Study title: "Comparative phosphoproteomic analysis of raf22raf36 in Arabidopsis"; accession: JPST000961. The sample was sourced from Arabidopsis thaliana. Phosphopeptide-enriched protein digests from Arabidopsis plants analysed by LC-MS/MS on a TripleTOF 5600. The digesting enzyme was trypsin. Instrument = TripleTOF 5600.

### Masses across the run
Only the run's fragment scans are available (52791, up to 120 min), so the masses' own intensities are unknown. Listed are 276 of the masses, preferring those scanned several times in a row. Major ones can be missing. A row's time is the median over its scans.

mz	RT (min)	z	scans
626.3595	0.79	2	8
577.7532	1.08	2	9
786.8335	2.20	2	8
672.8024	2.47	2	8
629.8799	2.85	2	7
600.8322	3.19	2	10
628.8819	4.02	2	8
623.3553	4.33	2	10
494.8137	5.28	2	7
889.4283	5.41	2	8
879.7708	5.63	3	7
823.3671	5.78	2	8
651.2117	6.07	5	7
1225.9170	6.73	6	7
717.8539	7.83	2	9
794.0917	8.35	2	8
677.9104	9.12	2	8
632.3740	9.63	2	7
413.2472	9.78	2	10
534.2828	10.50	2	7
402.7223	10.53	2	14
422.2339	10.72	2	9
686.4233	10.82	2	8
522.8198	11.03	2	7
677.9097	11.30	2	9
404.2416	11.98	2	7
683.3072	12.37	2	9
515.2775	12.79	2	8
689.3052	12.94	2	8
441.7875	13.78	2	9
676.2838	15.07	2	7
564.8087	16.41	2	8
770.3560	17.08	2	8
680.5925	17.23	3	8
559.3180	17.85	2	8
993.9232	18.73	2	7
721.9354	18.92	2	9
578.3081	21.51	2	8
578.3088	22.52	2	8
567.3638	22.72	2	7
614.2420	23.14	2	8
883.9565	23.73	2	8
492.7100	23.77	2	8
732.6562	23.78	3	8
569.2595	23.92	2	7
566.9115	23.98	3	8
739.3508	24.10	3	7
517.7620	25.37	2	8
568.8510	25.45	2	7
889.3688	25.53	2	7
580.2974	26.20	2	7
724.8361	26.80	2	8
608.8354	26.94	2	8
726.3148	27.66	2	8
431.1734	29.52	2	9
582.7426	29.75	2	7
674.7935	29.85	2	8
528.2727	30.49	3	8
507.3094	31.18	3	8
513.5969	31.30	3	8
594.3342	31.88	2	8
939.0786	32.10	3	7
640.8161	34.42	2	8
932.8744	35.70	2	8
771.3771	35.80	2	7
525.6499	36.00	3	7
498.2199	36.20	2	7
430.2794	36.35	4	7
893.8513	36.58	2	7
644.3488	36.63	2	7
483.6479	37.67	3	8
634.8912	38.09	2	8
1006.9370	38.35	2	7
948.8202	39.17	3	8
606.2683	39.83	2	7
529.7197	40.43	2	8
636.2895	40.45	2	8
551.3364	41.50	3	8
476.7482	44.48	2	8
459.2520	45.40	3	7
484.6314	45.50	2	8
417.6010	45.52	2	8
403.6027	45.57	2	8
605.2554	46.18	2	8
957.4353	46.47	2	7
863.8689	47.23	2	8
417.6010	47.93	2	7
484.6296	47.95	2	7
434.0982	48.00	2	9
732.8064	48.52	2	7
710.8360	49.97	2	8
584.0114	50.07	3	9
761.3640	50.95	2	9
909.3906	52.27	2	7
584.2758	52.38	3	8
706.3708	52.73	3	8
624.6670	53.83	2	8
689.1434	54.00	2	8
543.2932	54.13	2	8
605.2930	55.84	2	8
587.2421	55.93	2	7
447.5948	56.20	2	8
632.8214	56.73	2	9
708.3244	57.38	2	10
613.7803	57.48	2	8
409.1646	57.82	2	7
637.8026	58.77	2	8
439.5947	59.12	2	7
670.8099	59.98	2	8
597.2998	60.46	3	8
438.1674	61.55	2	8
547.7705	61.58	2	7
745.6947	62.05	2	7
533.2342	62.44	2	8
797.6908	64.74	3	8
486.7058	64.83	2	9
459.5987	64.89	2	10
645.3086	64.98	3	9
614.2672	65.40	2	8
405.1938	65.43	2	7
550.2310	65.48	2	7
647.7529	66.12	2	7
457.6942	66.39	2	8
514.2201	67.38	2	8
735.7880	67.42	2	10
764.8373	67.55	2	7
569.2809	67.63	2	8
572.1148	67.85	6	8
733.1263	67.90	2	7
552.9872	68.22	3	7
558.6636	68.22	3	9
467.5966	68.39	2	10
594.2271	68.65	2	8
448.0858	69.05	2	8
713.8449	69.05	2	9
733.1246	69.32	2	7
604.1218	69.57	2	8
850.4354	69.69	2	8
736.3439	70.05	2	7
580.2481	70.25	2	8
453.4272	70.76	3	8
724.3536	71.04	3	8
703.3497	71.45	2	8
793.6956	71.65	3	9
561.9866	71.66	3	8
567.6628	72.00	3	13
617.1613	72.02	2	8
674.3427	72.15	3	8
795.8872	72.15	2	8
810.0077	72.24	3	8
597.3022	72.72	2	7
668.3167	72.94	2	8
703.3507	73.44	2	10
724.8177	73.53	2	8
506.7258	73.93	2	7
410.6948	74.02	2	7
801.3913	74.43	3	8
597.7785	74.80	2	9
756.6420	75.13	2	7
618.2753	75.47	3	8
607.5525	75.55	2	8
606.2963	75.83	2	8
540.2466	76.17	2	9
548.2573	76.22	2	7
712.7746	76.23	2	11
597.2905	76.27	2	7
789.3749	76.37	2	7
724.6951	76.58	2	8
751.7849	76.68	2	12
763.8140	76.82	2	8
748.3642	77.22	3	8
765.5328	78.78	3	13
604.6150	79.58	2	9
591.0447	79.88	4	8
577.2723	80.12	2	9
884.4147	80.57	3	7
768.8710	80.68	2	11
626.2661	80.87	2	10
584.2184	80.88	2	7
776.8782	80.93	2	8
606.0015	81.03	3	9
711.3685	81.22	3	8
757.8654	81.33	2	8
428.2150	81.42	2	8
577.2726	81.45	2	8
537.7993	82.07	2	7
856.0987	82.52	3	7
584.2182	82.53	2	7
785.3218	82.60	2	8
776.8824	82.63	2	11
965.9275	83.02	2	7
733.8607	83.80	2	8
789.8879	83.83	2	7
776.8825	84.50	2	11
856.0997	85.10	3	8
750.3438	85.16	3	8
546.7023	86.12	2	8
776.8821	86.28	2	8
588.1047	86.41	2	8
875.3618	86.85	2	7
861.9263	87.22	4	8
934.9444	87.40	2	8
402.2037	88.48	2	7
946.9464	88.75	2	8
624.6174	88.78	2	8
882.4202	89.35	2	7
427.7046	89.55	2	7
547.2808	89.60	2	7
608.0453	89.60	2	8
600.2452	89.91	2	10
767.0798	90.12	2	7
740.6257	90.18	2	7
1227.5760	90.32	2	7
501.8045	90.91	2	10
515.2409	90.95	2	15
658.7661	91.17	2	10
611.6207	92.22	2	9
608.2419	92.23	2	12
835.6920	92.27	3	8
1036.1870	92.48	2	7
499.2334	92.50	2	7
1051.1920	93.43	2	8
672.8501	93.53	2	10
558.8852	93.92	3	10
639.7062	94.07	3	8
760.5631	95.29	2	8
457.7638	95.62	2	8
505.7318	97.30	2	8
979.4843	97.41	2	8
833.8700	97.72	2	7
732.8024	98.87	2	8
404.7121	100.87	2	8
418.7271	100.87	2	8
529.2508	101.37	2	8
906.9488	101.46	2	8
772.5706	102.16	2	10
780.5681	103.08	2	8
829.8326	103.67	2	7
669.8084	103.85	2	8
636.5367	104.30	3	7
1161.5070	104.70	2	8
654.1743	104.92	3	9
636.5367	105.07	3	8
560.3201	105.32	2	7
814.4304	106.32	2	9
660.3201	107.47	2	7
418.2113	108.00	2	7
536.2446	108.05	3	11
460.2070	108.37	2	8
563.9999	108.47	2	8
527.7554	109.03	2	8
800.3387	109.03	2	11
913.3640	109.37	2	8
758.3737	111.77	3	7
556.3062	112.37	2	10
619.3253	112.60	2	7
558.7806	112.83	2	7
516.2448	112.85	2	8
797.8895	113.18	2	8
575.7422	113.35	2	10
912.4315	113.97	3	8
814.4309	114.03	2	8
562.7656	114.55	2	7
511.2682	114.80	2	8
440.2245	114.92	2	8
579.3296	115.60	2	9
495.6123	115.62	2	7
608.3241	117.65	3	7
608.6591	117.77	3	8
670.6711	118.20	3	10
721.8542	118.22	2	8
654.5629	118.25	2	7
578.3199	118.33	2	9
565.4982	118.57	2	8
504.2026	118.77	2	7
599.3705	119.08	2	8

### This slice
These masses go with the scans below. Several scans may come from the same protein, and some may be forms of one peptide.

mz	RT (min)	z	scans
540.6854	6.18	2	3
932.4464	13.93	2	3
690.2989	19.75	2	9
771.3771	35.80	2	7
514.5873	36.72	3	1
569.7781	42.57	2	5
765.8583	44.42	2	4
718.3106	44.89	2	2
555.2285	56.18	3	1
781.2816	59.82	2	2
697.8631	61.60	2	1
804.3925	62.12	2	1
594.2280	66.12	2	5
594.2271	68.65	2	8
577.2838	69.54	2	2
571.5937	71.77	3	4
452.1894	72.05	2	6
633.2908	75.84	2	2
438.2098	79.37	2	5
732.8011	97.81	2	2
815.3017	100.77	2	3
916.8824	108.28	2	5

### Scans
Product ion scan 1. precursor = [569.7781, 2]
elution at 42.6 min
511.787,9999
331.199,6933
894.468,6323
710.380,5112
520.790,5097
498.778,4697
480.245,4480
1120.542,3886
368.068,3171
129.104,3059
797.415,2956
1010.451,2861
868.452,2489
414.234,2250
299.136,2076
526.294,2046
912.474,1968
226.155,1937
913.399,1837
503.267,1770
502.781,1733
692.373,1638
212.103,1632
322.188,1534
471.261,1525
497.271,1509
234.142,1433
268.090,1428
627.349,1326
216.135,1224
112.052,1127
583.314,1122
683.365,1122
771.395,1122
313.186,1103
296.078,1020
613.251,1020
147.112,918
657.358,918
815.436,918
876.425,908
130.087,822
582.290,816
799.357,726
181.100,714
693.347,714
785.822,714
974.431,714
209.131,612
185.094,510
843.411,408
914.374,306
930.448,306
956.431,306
Fragment matches:
- y1-NH3, 130.087
- y1, 147.112
- b2-NH3, 209.131
- PN internal, 212.103
- y2-H2O, 216.135
- b2, 226.155
- y2, 234.142
- PNS internal, 299.136
- y3-H2O, 313.186
- b3-H2O, 322.188
- y3, 331.199
- y4-H3PO4, 414.234
- p-H3PO4++, 520.790
- b5, 526.294
- y5, 613.251
- b6, 627.349
- b7-H3PO4, 710.380
- y7, 799.357
- y8-H3PO4, 815.436
- b9-H3PO4, 894.468
- y9-H3PO4, 912.474
- y8, 913.399
- b9-H2O, 974.431
- y9, 1010.451
Top hit: KPNSVTT(+79.97)PSK
How sure: confident, 98%
Other candidates: none close

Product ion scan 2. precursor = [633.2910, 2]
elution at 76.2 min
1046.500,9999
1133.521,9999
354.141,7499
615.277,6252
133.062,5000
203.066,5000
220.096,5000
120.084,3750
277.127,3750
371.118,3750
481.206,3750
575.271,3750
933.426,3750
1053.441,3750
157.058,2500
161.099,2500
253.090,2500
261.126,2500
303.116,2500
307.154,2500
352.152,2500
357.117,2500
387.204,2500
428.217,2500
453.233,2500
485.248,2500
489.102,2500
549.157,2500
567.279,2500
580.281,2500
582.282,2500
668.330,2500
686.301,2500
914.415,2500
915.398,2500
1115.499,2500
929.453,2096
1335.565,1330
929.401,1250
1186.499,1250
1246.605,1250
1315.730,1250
Fragment matches:
- F immonium, 120.084
- y1, 133.062
- y2-NH3, 203.066
- y2, 220.096
- THD internal, 354.141
- b4, 481.206
- b10++, 567.279
- b5, 580.281
- y6, 686.301
- y8, 914.415
- b8-H2O, 915.398
- b8, 933.426
- b9, 1046.500
- b10-H2O, 1115.499
- b10, 1133.521
Top hit: GFFEVTHDISN
How sure: confident, 98%
Other candidates: none close

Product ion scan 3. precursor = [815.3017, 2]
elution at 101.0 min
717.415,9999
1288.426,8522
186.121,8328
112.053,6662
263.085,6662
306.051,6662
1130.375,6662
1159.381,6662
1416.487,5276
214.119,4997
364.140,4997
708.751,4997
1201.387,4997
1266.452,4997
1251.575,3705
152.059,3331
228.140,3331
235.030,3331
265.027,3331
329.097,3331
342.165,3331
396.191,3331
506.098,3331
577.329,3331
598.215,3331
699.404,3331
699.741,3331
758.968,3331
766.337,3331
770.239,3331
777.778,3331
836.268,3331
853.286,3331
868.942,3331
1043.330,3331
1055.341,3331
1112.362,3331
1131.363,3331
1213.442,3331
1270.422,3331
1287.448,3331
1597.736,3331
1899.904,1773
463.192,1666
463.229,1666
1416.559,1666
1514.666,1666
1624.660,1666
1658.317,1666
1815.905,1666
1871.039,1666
Fragment matches:
- a2, 186.121
- b2, 214.119
- y2, 263.085
- y3, 364.140
- y5-H2O, 853.286
- y7, 1043.330
- y8-H2O, 1112.362
- y8, 1130.375
- y9, 1201.387
- b10, 1266.452
- y10-H2O, 1270.422
- y10, 1288.426
- y11, 1416.487
Top hit: NVQSASDGC(+305.07)VTDE
How sure: fairly confident, 85%
Other candidates: none close

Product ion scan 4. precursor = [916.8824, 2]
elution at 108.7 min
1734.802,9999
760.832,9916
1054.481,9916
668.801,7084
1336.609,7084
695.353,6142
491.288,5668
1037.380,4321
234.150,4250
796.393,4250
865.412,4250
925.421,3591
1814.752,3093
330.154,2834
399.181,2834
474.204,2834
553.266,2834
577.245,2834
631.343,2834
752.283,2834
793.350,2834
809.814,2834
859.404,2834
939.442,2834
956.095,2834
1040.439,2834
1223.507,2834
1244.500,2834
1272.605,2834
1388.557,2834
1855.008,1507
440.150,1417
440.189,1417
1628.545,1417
Fragment matches:
- b4-H3PO4, 399.181
- y5, 491.288
- b6-H3PO4, 553.266
- y7-CH4SO, 631.343
- y13++, 668.801
- y7, 695.353
- y15-H3PO4++, 760.832
- y8, 796.393
- y15++, 809.814
- y9, 925.421
- b9, 1037.380
- b10-H3PO4, 1040.439
- y10, 1054.481
- b12-H3PO4, 1244.500
- y13-CH4SO, 1272.605
- y13, 1336.609
Top hit: TIDS(+79.97)PGQEETGM(+15.99)TGVSK
How sure: confident, 98%
Other candidates: none close

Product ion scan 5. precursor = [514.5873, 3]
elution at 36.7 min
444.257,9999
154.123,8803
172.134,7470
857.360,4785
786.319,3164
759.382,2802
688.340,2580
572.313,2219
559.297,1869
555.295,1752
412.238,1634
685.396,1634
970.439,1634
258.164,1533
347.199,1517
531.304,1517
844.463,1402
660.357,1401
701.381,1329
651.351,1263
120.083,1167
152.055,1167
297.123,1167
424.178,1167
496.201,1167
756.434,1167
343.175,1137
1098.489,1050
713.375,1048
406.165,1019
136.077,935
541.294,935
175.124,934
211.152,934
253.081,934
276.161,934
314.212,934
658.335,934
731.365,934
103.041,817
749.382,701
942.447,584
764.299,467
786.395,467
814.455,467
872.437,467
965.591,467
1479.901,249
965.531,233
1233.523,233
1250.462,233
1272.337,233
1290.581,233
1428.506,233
Fragment matches:
- F immonium, 120.083
- y2, 276.161
- y3, 347.199
- b4-H3PO4, 412.238
- y4, 444.257
- y5-NH3, 555.295
- b5-H3PO4, 559.297
- y5, 572.313
- y6, 685.396
- b6-H3PO4, 688.340
- y7, 756.434
- b7-H3PO4, 759.382
- b6, 786.319
- b7, 857.360
- a8, 942.447
- b8, 970.439
- b9, 1098.489
Top hit: RVS(+79.97)SFEALQPATR
How sure: tentative, 50%
Other candidates: RVSS(+79.97)FEALQPATR (tentative, 50%)
Too few site-determining ions to place the modification firmly.

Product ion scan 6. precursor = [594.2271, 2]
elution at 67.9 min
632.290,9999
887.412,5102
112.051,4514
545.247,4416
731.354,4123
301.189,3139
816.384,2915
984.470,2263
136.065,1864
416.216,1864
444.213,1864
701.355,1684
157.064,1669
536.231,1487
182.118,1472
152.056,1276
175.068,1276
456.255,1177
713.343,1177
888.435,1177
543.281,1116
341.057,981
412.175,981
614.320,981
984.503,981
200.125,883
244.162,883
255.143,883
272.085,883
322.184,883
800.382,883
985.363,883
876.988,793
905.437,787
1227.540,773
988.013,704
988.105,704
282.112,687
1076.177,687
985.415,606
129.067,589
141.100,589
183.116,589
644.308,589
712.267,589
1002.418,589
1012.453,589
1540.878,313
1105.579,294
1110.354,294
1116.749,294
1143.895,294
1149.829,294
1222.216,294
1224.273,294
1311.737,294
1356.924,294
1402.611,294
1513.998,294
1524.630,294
Fragment matches:
- y2, 244.162
- b3-H2O, 272.085
- y3, 301.189
- y4, 416.216
- y9-H3PO4++, 444.213
- y5, 545.247
- y6, 632.290
- y7-H2O, 713.343
- y7, 731.354
- y8-H3PO4, 800.382
- y9-H3PO4, 887.412
- y10-H3PO4, 1002.418
Top hit: SDSS(+79.97)VSEDGPK
How sure: leaning, 70%
Other candidates: SDS(+79.97)SVSEDGPK (doubtful, 25%); S(+79.97)DSSVSEDGPK (doubtful, 5%)
Too few site-determining ions to place the modification firmly.

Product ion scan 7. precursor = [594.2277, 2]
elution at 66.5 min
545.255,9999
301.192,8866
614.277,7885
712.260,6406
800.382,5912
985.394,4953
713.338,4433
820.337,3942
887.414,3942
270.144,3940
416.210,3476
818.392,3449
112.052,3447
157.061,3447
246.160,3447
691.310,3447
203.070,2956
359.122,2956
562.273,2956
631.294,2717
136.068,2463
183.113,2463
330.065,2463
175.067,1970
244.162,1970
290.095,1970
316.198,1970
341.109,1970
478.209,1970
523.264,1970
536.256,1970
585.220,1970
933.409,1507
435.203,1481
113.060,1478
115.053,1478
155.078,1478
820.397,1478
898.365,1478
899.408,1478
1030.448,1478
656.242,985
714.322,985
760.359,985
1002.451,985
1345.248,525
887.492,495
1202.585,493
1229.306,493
Fragment matches:
- b2, 203.070
- y2, 244.162
- b3, 290.095
- y3, 301.192
- b4-H2O, 359.122
- y4, 416.210
- y5, 545.255
- p-H2O++, 585.220
- y6-H3PO4, 614.277
- y6, 712.260
- y7-H3PO4, 713.338
- y8-H3PO4, 800.382
- y9-H3PO4, 887.414
- y8, 898.365
- y9, 985.394
- y10-H3PO4, 1002.451
Top hit: SDSSVS(+79.97)EDGPK
How sure: confident, 99%
Other candidates: none close

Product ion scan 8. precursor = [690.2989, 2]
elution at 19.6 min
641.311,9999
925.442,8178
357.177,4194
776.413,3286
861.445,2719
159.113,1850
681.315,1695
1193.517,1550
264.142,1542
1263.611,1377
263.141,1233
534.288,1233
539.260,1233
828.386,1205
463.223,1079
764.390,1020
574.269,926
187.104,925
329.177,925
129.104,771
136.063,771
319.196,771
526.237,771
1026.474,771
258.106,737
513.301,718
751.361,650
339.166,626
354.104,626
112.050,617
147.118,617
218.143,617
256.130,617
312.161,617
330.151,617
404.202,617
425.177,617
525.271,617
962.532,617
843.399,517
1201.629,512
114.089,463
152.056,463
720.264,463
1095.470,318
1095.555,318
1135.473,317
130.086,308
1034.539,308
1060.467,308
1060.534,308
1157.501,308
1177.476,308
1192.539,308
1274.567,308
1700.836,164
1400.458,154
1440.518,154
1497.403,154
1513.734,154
Fragment matches:
- y1-NH3, 130.086
- a2, 159.113
- b2, 187.104
- b3-H3PO4, 256.130
- y3, 319.196
- b3, 354.104
- b4-H3PO4, 357.177
- y8++, 463.223
- y5, 534.288
- p-H3PO4++, 641.311
- y6, 681.315
- y7-CH4SO, 764.390
- y7, 828.386
- y8-CH4SO, 861.445
- y8, 925.442
- y9, 1026.474
Top hit: SVS(+79.97)TPFM(+15.99)NTTAK
How sure: leaning, 75%
Other candidates: S(+79.97)VSTPFM(+15.99)NTTAK (doubtful, 25%)
Too few site-determining ions to place the modification firmly.

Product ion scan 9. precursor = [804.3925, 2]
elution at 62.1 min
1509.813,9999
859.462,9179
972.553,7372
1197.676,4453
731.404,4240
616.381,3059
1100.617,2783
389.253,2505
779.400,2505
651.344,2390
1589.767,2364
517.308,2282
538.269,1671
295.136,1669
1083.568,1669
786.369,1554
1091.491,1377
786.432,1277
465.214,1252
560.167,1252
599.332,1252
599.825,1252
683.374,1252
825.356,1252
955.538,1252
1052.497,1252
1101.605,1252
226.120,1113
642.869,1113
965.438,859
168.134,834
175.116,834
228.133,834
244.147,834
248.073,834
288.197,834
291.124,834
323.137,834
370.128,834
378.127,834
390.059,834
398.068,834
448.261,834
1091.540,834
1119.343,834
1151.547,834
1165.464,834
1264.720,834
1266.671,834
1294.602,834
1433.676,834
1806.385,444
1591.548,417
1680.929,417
Fragment matches:
- y1, 175.116
- b3-H2O, 226.120
- VQ internal, 228.133
- y3, 389.253
- y4, 517.308
- b6-H3PO4, 538.269
- y10++, 599.332
- y5, 616.381
- b7-H3PO4, 651.344
- y12-H3PO4++, 683.374
- y6, 731.404
- b8-H3PO4, 779.400
- y7, 859.462
- y8-NH3, 955.538
- y8, 972.553
- y9-NH3, 1083.568
- b10, 1091.491
- y9, 1100.617
- y10, 1197.676
- y11-H3PO4, 1266.671
- b13, 1433.676
Top hit: GSVS(+79.97)PQLQDVQTLR
How sure: fairly confident, 95%
Other candidates: none close

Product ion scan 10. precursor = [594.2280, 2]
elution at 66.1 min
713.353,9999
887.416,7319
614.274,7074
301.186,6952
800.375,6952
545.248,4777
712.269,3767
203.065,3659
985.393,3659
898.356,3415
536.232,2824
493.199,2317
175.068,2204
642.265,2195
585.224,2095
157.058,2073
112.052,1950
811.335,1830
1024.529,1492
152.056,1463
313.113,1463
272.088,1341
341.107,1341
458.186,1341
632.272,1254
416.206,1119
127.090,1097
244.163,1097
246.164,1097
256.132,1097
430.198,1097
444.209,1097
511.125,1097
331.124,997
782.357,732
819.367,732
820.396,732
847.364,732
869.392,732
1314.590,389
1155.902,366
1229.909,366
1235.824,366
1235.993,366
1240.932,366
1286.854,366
Same precursor as scan 7 and at about the same time. Shared peaks include that scan's b2, y2, y3, y4, y5, y8 and y9.
Fragment matches:
- a2, 175.068
- b2, 203.065
- y2, 244.163
- b3-H2O, 272.088
- y3, 301.186
- y4, 416.206
- y9-H3PO4++, 444.209
- b5-H2O, 458.186
- y9++, 493.199
- y5, 545.248
- p-H2O++, 585.224
- y6-H3PO4, 614.274
- y7-H3PO4, 713.353
- y8-H3PO4, 800.375
- y7, 811.335
- y9-H3PO4, 887.416
- y8, 898.356
- y9, 985.393
Top hit: SDSSVS(+79.97)EDGPK
How sure: confident, 99%
Other candidates: none close

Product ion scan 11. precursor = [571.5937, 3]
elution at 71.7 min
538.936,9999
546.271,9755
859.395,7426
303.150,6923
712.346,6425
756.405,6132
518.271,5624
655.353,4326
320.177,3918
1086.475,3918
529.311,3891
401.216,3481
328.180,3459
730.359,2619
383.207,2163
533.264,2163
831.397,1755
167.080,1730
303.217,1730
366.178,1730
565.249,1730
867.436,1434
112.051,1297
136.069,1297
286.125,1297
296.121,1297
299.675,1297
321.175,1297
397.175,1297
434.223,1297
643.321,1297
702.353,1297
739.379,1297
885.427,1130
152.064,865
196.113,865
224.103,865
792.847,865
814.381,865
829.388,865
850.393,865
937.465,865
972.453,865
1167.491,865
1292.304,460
Fragment matches:
- y5-H3PO4++, 299.675
- b2-NH3, 303.150
- y2, 303.217
- b2, 320.177
- y6-H3PO4++, 328.180
- RPE internal, 383.207
- a4, 518.271
- y4, 529.311
- p-H3PO4+++, 538.936
- b4, 546.271
- b5, 643.321
- y6-H3PO4, 655.353
- b6-H2O, 712.346
- b6, 730.359
- y7-H3PO4, 756.405
- b7, 859.395
- y8-H3PO4, 885.427
- b10-H3PO4, 1086.475
- y10, 1167.491
Top hit: YRPEPSETGS(+79.97)PERK
How sure: confident, 99%
Other candidates: none close

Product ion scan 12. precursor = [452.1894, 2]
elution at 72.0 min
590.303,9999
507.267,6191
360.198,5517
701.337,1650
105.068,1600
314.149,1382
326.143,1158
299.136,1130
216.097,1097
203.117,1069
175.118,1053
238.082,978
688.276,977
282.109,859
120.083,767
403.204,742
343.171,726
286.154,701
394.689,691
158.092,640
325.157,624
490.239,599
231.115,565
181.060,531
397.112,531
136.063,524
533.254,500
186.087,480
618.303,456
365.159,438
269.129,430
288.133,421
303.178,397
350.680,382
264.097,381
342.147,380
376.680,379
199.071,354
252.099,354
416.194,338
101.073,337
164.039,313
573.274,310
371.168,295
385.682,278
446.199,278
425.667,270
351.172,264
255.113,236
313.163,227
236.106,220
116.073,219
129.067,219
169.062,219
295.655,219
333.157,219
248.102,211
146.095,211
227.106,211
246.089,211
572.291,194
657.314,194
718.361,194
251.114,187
Fragment matches:
- F immonium, 120.083
- y1-NH3, 158.092
- y1, 175.118
- GQ internal, 186.087
- b2-NH3, 199.071
- b2, 216.097
- y2-NH3, 286.154
- y5-H3PO4++, 295.655
- b3-H3PO4, 299.136
- y2, 303.178
- FGQ internal, 333.157
- y3-NH3, 343.171
- y3, 360.198
- b3, 397.112
- p-H3PO4++, 403.204
- b4-H3PO4, 446.199
- y4-NH3, 490.239
- y4, 507.267
- y5-H3PO4, 590.303
- y5, 688.276
- y6-H3PO4, 718.361
Top hit: SQT(+79.97)FGQR
How sure: confident, 99%
Other candidates: none close

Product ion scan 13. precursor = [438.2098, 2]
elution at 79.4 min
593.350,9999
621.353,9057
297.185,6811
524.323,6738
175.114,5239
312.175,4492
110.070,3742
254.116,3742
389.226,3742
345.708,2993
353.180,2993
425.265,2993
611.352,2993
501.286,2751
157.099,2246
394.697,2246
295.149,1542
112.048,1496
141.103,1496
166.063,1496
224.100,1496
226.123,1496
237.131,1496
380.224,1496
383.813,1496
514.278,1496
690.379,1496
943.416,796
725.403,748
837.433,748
Fragment matches:
- H immonium, 110.070
- a2, 157.099
- b3-H3PO4, 254.116
- y2-NH3, 295.149
- y5-H3PO4++, 297.185
- y2, 312.175
- y6-H3PO4++, 345.708
- b4-H3PO4, 353.180
- p-H3PO4++, 389.226
- y6++, 394.697
- y3, 425.265
- y4, 524.323
- y5-H3PO4, 593.350
Top hit: SPS(+79.97)VLHR
How sure: confident, 99%
Other candidates: none close

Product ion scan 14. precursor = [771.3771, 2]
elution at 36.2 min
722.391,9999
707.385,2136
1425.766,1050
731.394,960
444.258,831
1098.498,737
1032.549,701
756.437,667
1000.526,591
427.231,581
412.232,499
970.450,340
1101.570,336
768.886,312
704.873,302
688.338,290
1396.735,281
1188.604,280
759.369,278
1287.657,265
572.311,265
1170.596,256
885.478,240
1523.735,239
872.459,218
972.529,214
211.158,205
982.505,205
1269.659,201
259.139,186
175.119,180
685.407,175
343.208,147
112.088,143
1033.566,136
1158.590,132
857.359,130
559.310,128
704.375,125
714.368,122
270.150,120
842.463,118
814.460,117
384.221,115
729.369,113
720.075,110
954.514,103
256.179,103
Fragment matches:
- R-NH3 immonium, 112.088
- y1, 175.119
- b2, 256.179
- y2-NH3, 259.139
- b3, 343.208
- b4-H3PO4, 412.232
- y4-NH3, 427.231
- y4, 444.258
- y5, 572.311
- y6, 685.407
- b6-H3PO4, 688.338
- p-H3PO4++, 722.391
- y7, 756.437
- b7-H3PO4, 759.369
- b7, 857.359
- b8-H3PO4, 872.459
- y8, 885.478
- b8, 970.450
- b9-H3PO4, 1000.526
- y9, 1032.549
- b9, 1098.498
- y10-H3PO4, 1101.570
- y11-H3PO4, 1188.604
- b12-H3PO4, 1269.659
- y12-H3PO4, 1287.657
Top hit: RVSS(+79.97)FEALQPATR
How sure: confident, 98%
Other candidates: none close

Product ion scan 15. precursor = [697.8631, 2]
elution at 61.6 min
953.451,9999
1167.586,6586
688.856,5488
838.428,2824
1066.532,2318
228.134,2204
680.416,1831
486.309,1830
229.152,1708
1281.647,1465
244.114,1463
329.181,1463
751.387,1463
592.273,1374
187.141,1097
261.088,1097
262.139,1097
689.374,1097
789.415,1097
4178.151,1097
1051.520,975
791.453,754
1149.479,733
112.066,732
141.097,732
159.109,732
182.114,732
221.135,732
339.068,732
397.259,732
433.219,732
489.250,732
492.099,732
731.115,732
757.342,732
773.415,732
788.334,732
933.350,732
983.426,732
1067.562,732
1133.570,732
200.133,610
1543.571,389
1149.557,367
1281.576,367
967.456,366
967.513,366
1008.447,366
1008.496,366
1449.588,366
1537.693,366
Fragment matches:
- b2, 228.134
- y2, 262.139
- b3, 329.181
- p-H2O++, 688.856
- y6, 751.387
- y7, 838.428
- y8, 953.451
- y9, 1066.532
- b10, 1133.570
- y10-H2O, 1149.557
- y10, 1167.586
- y11, 1281.647
Top hit: LNTLDSYNIVDK
How sure: confident, 99%
Other candidates: none close

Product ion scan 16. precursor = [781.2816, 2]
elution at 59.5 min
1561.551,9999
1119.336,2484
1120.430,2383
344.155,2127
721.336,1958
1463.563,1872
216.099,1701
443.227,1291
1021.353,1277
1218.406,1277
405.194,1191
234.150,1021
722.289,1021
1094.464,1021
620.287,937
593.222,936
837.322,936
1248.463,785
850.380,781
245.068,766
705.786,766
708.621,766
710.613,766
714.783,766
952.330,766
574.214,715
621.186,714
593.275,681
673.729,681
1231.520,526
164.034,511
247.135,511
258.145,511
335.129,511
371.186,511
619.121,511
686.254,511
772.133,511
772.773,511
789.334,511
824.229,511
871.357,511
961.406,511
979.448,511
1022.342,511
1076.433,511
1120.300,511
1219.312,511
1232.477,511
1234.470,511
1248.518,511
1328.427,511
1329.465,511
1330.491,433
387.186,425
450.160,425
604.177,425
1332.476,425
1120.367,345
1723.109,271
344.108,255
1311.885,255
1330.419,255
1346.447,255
Fragment matches:
- b2, 216.099
- b3, 344.155
- b4, 443.227
- y11++, 673.729
- y6, 722.289
- p-NH3++, 772.773
- y7, 837.322
- b8-H3PO4, 871.357
- y8, 952.330
- y9-H3PO4, 1021.353
- y9, 1119.336
- y10-H3PO4, 1120.430
- y10, 1218.406
- y11-H3PO4, 1248.463
- b11, 1328.427
- y11, 1346.447
- p, 1561.551
Top hit: SQQVS(+79.97)DDEEDDSK
How sure: confident, 99%
Other candidates: none close

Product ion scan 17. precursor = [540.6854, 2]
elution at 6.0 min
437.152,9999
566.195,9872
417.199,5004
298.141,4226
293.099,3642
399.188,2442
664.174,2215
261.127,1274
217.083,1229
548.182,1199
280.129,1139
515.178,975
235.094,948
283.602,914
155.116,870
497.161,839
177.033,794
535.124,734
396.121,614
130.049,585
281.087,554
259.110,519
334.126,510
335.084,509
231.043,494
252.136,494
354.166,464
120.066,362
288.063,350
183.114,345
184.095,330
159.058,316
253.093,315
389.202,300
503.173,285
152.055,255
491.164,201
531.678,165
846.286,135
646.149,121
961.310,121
Fragment matches: none made
Top hit: no peptide assigned

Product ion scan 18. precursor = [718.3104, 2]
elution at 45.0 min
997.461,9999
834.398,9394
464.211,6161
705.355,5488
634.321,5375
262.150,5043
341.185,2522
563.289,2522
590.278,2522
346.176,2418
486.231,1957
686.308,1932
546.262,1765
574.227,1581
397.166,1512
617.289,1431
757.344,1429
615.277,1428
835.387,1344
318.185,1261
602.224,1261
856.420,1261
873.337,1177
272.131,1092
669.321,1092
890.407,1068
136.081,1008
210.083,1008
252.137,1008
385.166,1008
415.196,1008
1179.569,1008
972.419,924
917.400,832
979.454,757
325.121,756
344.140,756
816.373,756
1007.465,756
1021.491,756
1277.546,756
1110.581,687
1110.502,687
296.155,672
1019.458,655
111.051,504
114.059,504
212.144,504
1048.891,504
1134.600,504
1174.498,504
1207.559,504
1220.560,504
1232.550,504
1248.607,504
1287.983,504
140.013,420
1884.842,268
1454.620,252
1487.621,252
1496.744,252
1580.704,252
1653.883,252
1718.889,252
Fragment matches:
- y2, 262.150
- b4-H3PO4, 341.185
- y4, 464.211
- a5, 574.227
- b5, 602.224
- y6-NH3, 617.289
- y6, 634.321
- p-H3PO4++, 669.321
- y7, 705.355
- y8, 834.398
- b8, 873.337
- b9, 972.419
- y9-H2O, 979.454
- y9, 997.461
- y11-H3PO4, 1179.569
- y11, 1277.546
Top hit: ASS(+79.97)LYEAAVSDSR
How sure: confident, 98%
Other candidates: none close

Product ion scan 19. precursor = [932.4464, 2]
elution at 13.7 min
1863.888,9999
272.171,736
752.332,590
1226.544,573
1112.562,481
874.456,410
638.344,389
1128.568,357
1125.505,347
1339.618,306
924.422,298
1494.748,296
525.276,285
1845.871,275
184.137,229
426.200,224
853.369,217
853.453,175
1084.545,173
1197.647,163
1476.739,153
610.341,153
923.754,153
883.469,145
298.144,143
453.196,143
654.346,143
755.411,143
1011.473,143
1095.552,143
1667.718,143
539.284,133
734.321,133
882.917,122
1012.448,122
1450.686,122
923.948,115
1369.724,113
Fragment matches:
- y2, 272.171
- PEAQ internal, 426.200
- b5, 525.276
- PEAQI internal, 539.284
- b6, 638.344
- y6-H3PO4, 654.346
- y6-H2O, 734.321
- y6, 752.332
- y7-H3PO4, 755.411
- y7, 853.369
- b8, 853.453
- y16++, 882.917
- p-H3PO4++, 883.469
- p-NH3++, 923.948
- y8, 924.422
- b11-NH3, 1095.552
- b11, 1112.562
- y10, 1125.505
- y11-H3PO4, 1128.568
- y11, 1226.544
- y12, 1339.618
- y13-H3PO4, 1369.724
- y13-NH3, 1450.686
- b15-H3PO4, 1494.748
- p, 1863.888
Top hit: VPEAQITNSATPTTT(+79.97)PR
How sure: fairly confident, 90%
Other candidates: none close

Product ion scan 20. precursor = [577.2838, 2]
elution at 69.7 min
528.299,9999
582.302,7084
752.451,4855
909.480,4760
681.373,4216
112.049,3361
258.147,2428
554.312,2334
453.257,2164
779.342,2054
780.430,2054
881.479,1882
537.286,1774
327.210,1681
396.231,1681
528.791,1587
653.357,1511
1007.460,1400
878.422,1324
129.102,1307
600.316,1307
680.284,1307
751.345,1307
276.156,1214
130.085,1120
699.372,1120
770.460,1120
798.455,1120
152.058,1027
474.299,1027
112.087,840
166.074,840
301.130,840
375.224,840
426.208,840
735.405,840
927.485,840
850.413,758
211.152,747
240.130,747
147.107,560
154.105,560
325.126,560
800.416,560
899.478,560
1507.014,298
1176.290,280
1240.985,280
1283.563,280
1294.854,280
Fragment matches:
- R-NH3 immonium, 112.087
- y1-H2O, 129.102
- y1-NH3, 130.085
- y2-H2O, 258.147
- y2, 276.156
- b3, 327.210
- y3, 375.224
- b4-H3PO4, 396.231
- b5-H3PO4, 453.257
- y4, 474.299
- p-H3PO4++, 528.299
- b6-H3PO4, 582.302
- b6, 680.284
- b7-H3PO4, 681.373
- b7, 779.342
- b8-H3PO4, 780.430
- y8-H3PO4, 800.416
- b8, 878.422
- y9-H3PO4, 899.478
- b9-H3PO4, 909.480
- b9, 1007.460
Top hit: RVAS(+79.97)GEVVEK
How sure: confident, 99%
Other candidates: none close

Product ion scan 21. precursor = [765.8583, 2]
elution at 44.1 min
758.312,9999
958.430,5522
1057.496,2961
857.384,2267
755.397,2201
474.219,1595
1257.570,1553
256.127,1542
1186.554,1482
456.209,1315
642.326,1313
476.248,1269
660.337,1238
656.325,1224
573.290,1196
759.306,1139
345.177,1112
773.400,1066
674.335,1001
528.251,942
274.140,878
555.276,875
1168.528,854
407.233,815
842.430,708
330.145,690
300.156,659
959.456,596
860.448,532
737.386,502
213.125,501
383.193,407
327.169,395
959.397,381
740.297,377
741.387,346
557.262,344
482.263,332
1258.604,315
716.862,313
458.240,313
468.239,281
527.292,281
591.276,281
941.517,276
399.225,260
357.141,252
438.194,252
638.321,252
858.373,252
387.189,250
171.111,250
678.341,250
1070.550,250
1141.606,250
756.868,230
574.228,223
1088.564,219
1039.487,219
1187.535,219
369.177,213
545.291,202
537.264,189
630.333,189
Fragment matches:
- b3-H2O, 256.127
- b3, 274.140
- VAE internal, 300.156
- b4-H2O, 327.169
- b4, 345.177
- SVAE internal, 387.189
- VAEV internal, 399.225
- y3, 407.233
- b5-H2O, 456.209
- b5, 474.219
- y4-H3PO4, 476.248
- a6, 545.291
- b6-H2O, 555.276
- b6, 573.290
- y4, 574.228
- b7-H2O, 656.325
- y6-H3PO4, 660.337
- b7, 674.335
- p-H3PO4++, 716.862
- y6-H2O, 740.297
- b8-H2O, 755.397
- y6, 758.312
- b8, 773.400
- y7, 857.384
- y8-H3PO4, 860.448
- y8, 958.430
- y9-H2O, 1039.487
- y9, 1057.496
- y10-H3PO4, 1088.564
- y10-H2O, 1168.528
- y10, 1186.554
- y11, 1257.570
Top hit: SSVAEVTVPSS(+79.97)PYK
How sure: confident, 98%
Other candidates: none close

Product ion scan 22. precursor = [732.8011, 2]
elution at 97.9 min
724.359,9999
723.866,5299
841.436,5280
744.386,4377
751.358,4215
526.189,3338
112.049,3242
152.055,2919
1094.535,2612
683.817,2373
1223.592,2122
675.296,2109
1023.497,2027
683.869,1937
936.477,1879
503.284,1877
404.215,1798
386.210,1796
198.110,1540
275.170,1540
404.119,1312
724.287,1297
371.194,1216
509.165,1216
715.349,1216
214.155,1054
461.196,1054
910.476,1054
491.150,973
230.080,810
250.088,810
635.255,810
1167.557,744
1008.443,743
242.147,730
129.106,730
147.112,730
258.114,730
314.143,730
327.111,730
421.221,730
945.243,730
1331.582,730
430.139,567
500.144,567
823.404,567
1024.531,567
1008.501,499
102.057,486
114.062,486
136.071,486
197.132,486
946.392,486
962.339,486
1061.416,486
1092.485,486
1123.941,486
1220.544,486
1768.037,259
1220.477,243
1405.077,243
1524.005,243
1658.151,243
Fragment matches:
- y1, 147.112
- y2, 275.170
- y3-H2O, 386.210
- y3, 404.215
- y8++, 421.221
- y4, 503.284
- b5-H3PO4, 526.189
- p-H3PO4++, 683.817
- p-NH3++, 724.287
- y7, 744.386
- y8, 841.436
- y9-H3PO4, 910.476
- b9, 962.339
- y9, 1008.443
Top hit: (+42.01)-ADNNS(+79.97)PPGSVEQK
How sure: confident, 99%
Other candidates: none close

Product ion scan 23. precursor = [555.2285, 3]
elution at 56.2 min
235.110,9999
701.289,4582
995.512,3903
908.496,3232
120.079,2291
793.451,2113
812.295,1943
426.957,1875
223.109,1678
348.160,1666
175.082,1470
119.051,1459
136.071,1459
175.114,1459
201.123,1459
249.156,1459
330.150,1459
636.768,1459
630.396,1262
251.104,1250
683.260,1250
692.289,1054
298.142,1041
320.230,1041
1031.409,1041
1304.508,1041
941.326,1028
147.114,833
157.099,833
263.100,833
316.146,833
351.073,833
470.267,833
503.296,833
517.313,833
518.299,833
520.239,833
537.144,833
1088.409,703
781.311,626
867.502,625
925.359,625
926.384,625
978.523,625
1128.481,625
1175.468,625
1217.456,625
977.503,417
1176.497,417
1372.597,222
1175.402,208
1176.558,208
Fragment matches:
- F immonium, 120.079
- y1, 147.114
- a2, 235.110
- b2, 263.100
- y9-H2O++, 692.289
- y9++, 701.289
- y4, 812.295
- y5, 941.326
- y8, 1304.508
Top hit: DFPSYIEC(+305.07)QEK
How sure: fairly confident, 85%
Other candidates: none close

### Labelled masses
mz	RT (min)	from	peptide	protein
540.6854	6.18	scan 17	unlabelled	-
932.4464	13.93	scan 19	VPEAQITNSATPTTT(+79.97)PR	SAP domain-containing protein (A0A178V0X9)
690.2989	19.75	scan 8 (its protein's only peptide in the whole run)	SVS(+79.97)TPFM(+15.99)NTTAK (site uncertain)	NIA2 (rests on one peptide)
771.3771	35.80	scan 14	RVSS(+79.97)FEALQPATR	Uncharacterized protein (A0A654EU67)
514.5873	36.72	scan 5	RVS(+79.97)SFEALQPATR (site uncertain)	Uncharacterized protein (A0A654EU67)
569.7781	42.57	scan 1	KPNSVTT(+79.97)PSK	RRM domain-containing protein (A0A5S9Y9L8)
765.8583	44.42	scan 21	SSVAEVTVPSS(+79.97)PYK	BIG5
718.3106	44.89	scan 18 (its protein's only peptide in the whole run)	ASS(+79.97)LYEAAVSDSR	KIN5D (rests on one peptide)
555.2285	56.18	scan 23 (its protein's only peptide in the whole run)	DFPSYIEC(+305.07)QEK	PHS1 (rests on one peptide)
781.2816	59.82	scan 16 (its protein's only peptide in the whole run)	SQQVS(+79.97)DDEEDDSK	non-specific serine/threonine protein kinase (Q9MAI7) (rests on one peptide)
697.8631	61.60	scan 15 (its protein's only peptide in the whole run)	LNTLDSYNIVDK	NSP1 (or a close relative) (rests on one peptide)
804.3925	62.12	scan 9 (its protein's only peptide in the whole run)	GSVS(+79.97)PQLQDVQTLR	HOS1 (rests on one peptide)
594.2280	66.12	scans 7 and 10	SDSSVS(+79.97)EDGPK	SAP domain-containing protein (A0A178V0X9)
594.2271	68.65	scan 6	SDSS(+79.97)VSEDGPK (site uncertain)	SAP domain-containing protein (A0A178V0X9)
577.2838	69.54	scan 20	RVAS(+79.97)GEVVEK	DPBF3
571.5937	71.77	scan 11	YRPEPSETGS(+79.97)PERK	PHR1
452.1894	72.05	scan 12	SQT(+79.97)FGQR	BIG5
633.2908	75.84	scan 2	GFFEVTHDISN	CAT3 (or a close relative)
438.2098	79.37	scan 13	SPS(+79.97)VLHR	At2g26110 (O80986)
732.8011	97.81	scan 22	(+42.01)-ADNNS(+79.97)PPGSVEQK	NMT1
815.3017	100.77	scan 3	NVQSASDGC(+305.07)VTDE	DHAD
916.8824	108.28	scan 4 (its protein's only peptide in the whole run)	TIDS(+79.97)PGQEETGM(+15.99)TGVSK	PURA1 (rests on one peptide)

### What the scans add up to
- Scans 6, 7, 10 and 19: 2 peptides of SAP domain-containing protein (AXX17_At4g45060, A0A178V0X9). These scans cover residues 407-423 and 434-444 of its 635 residues.
- Scans 12 and 21: 2 peptides of Brefeldin A-inhibited guanine nucleotide-exchange protein 5 (BIG5, F4IXW2). These scans cover residues 1482-1488 and 1504-1517 of its 1739 residues.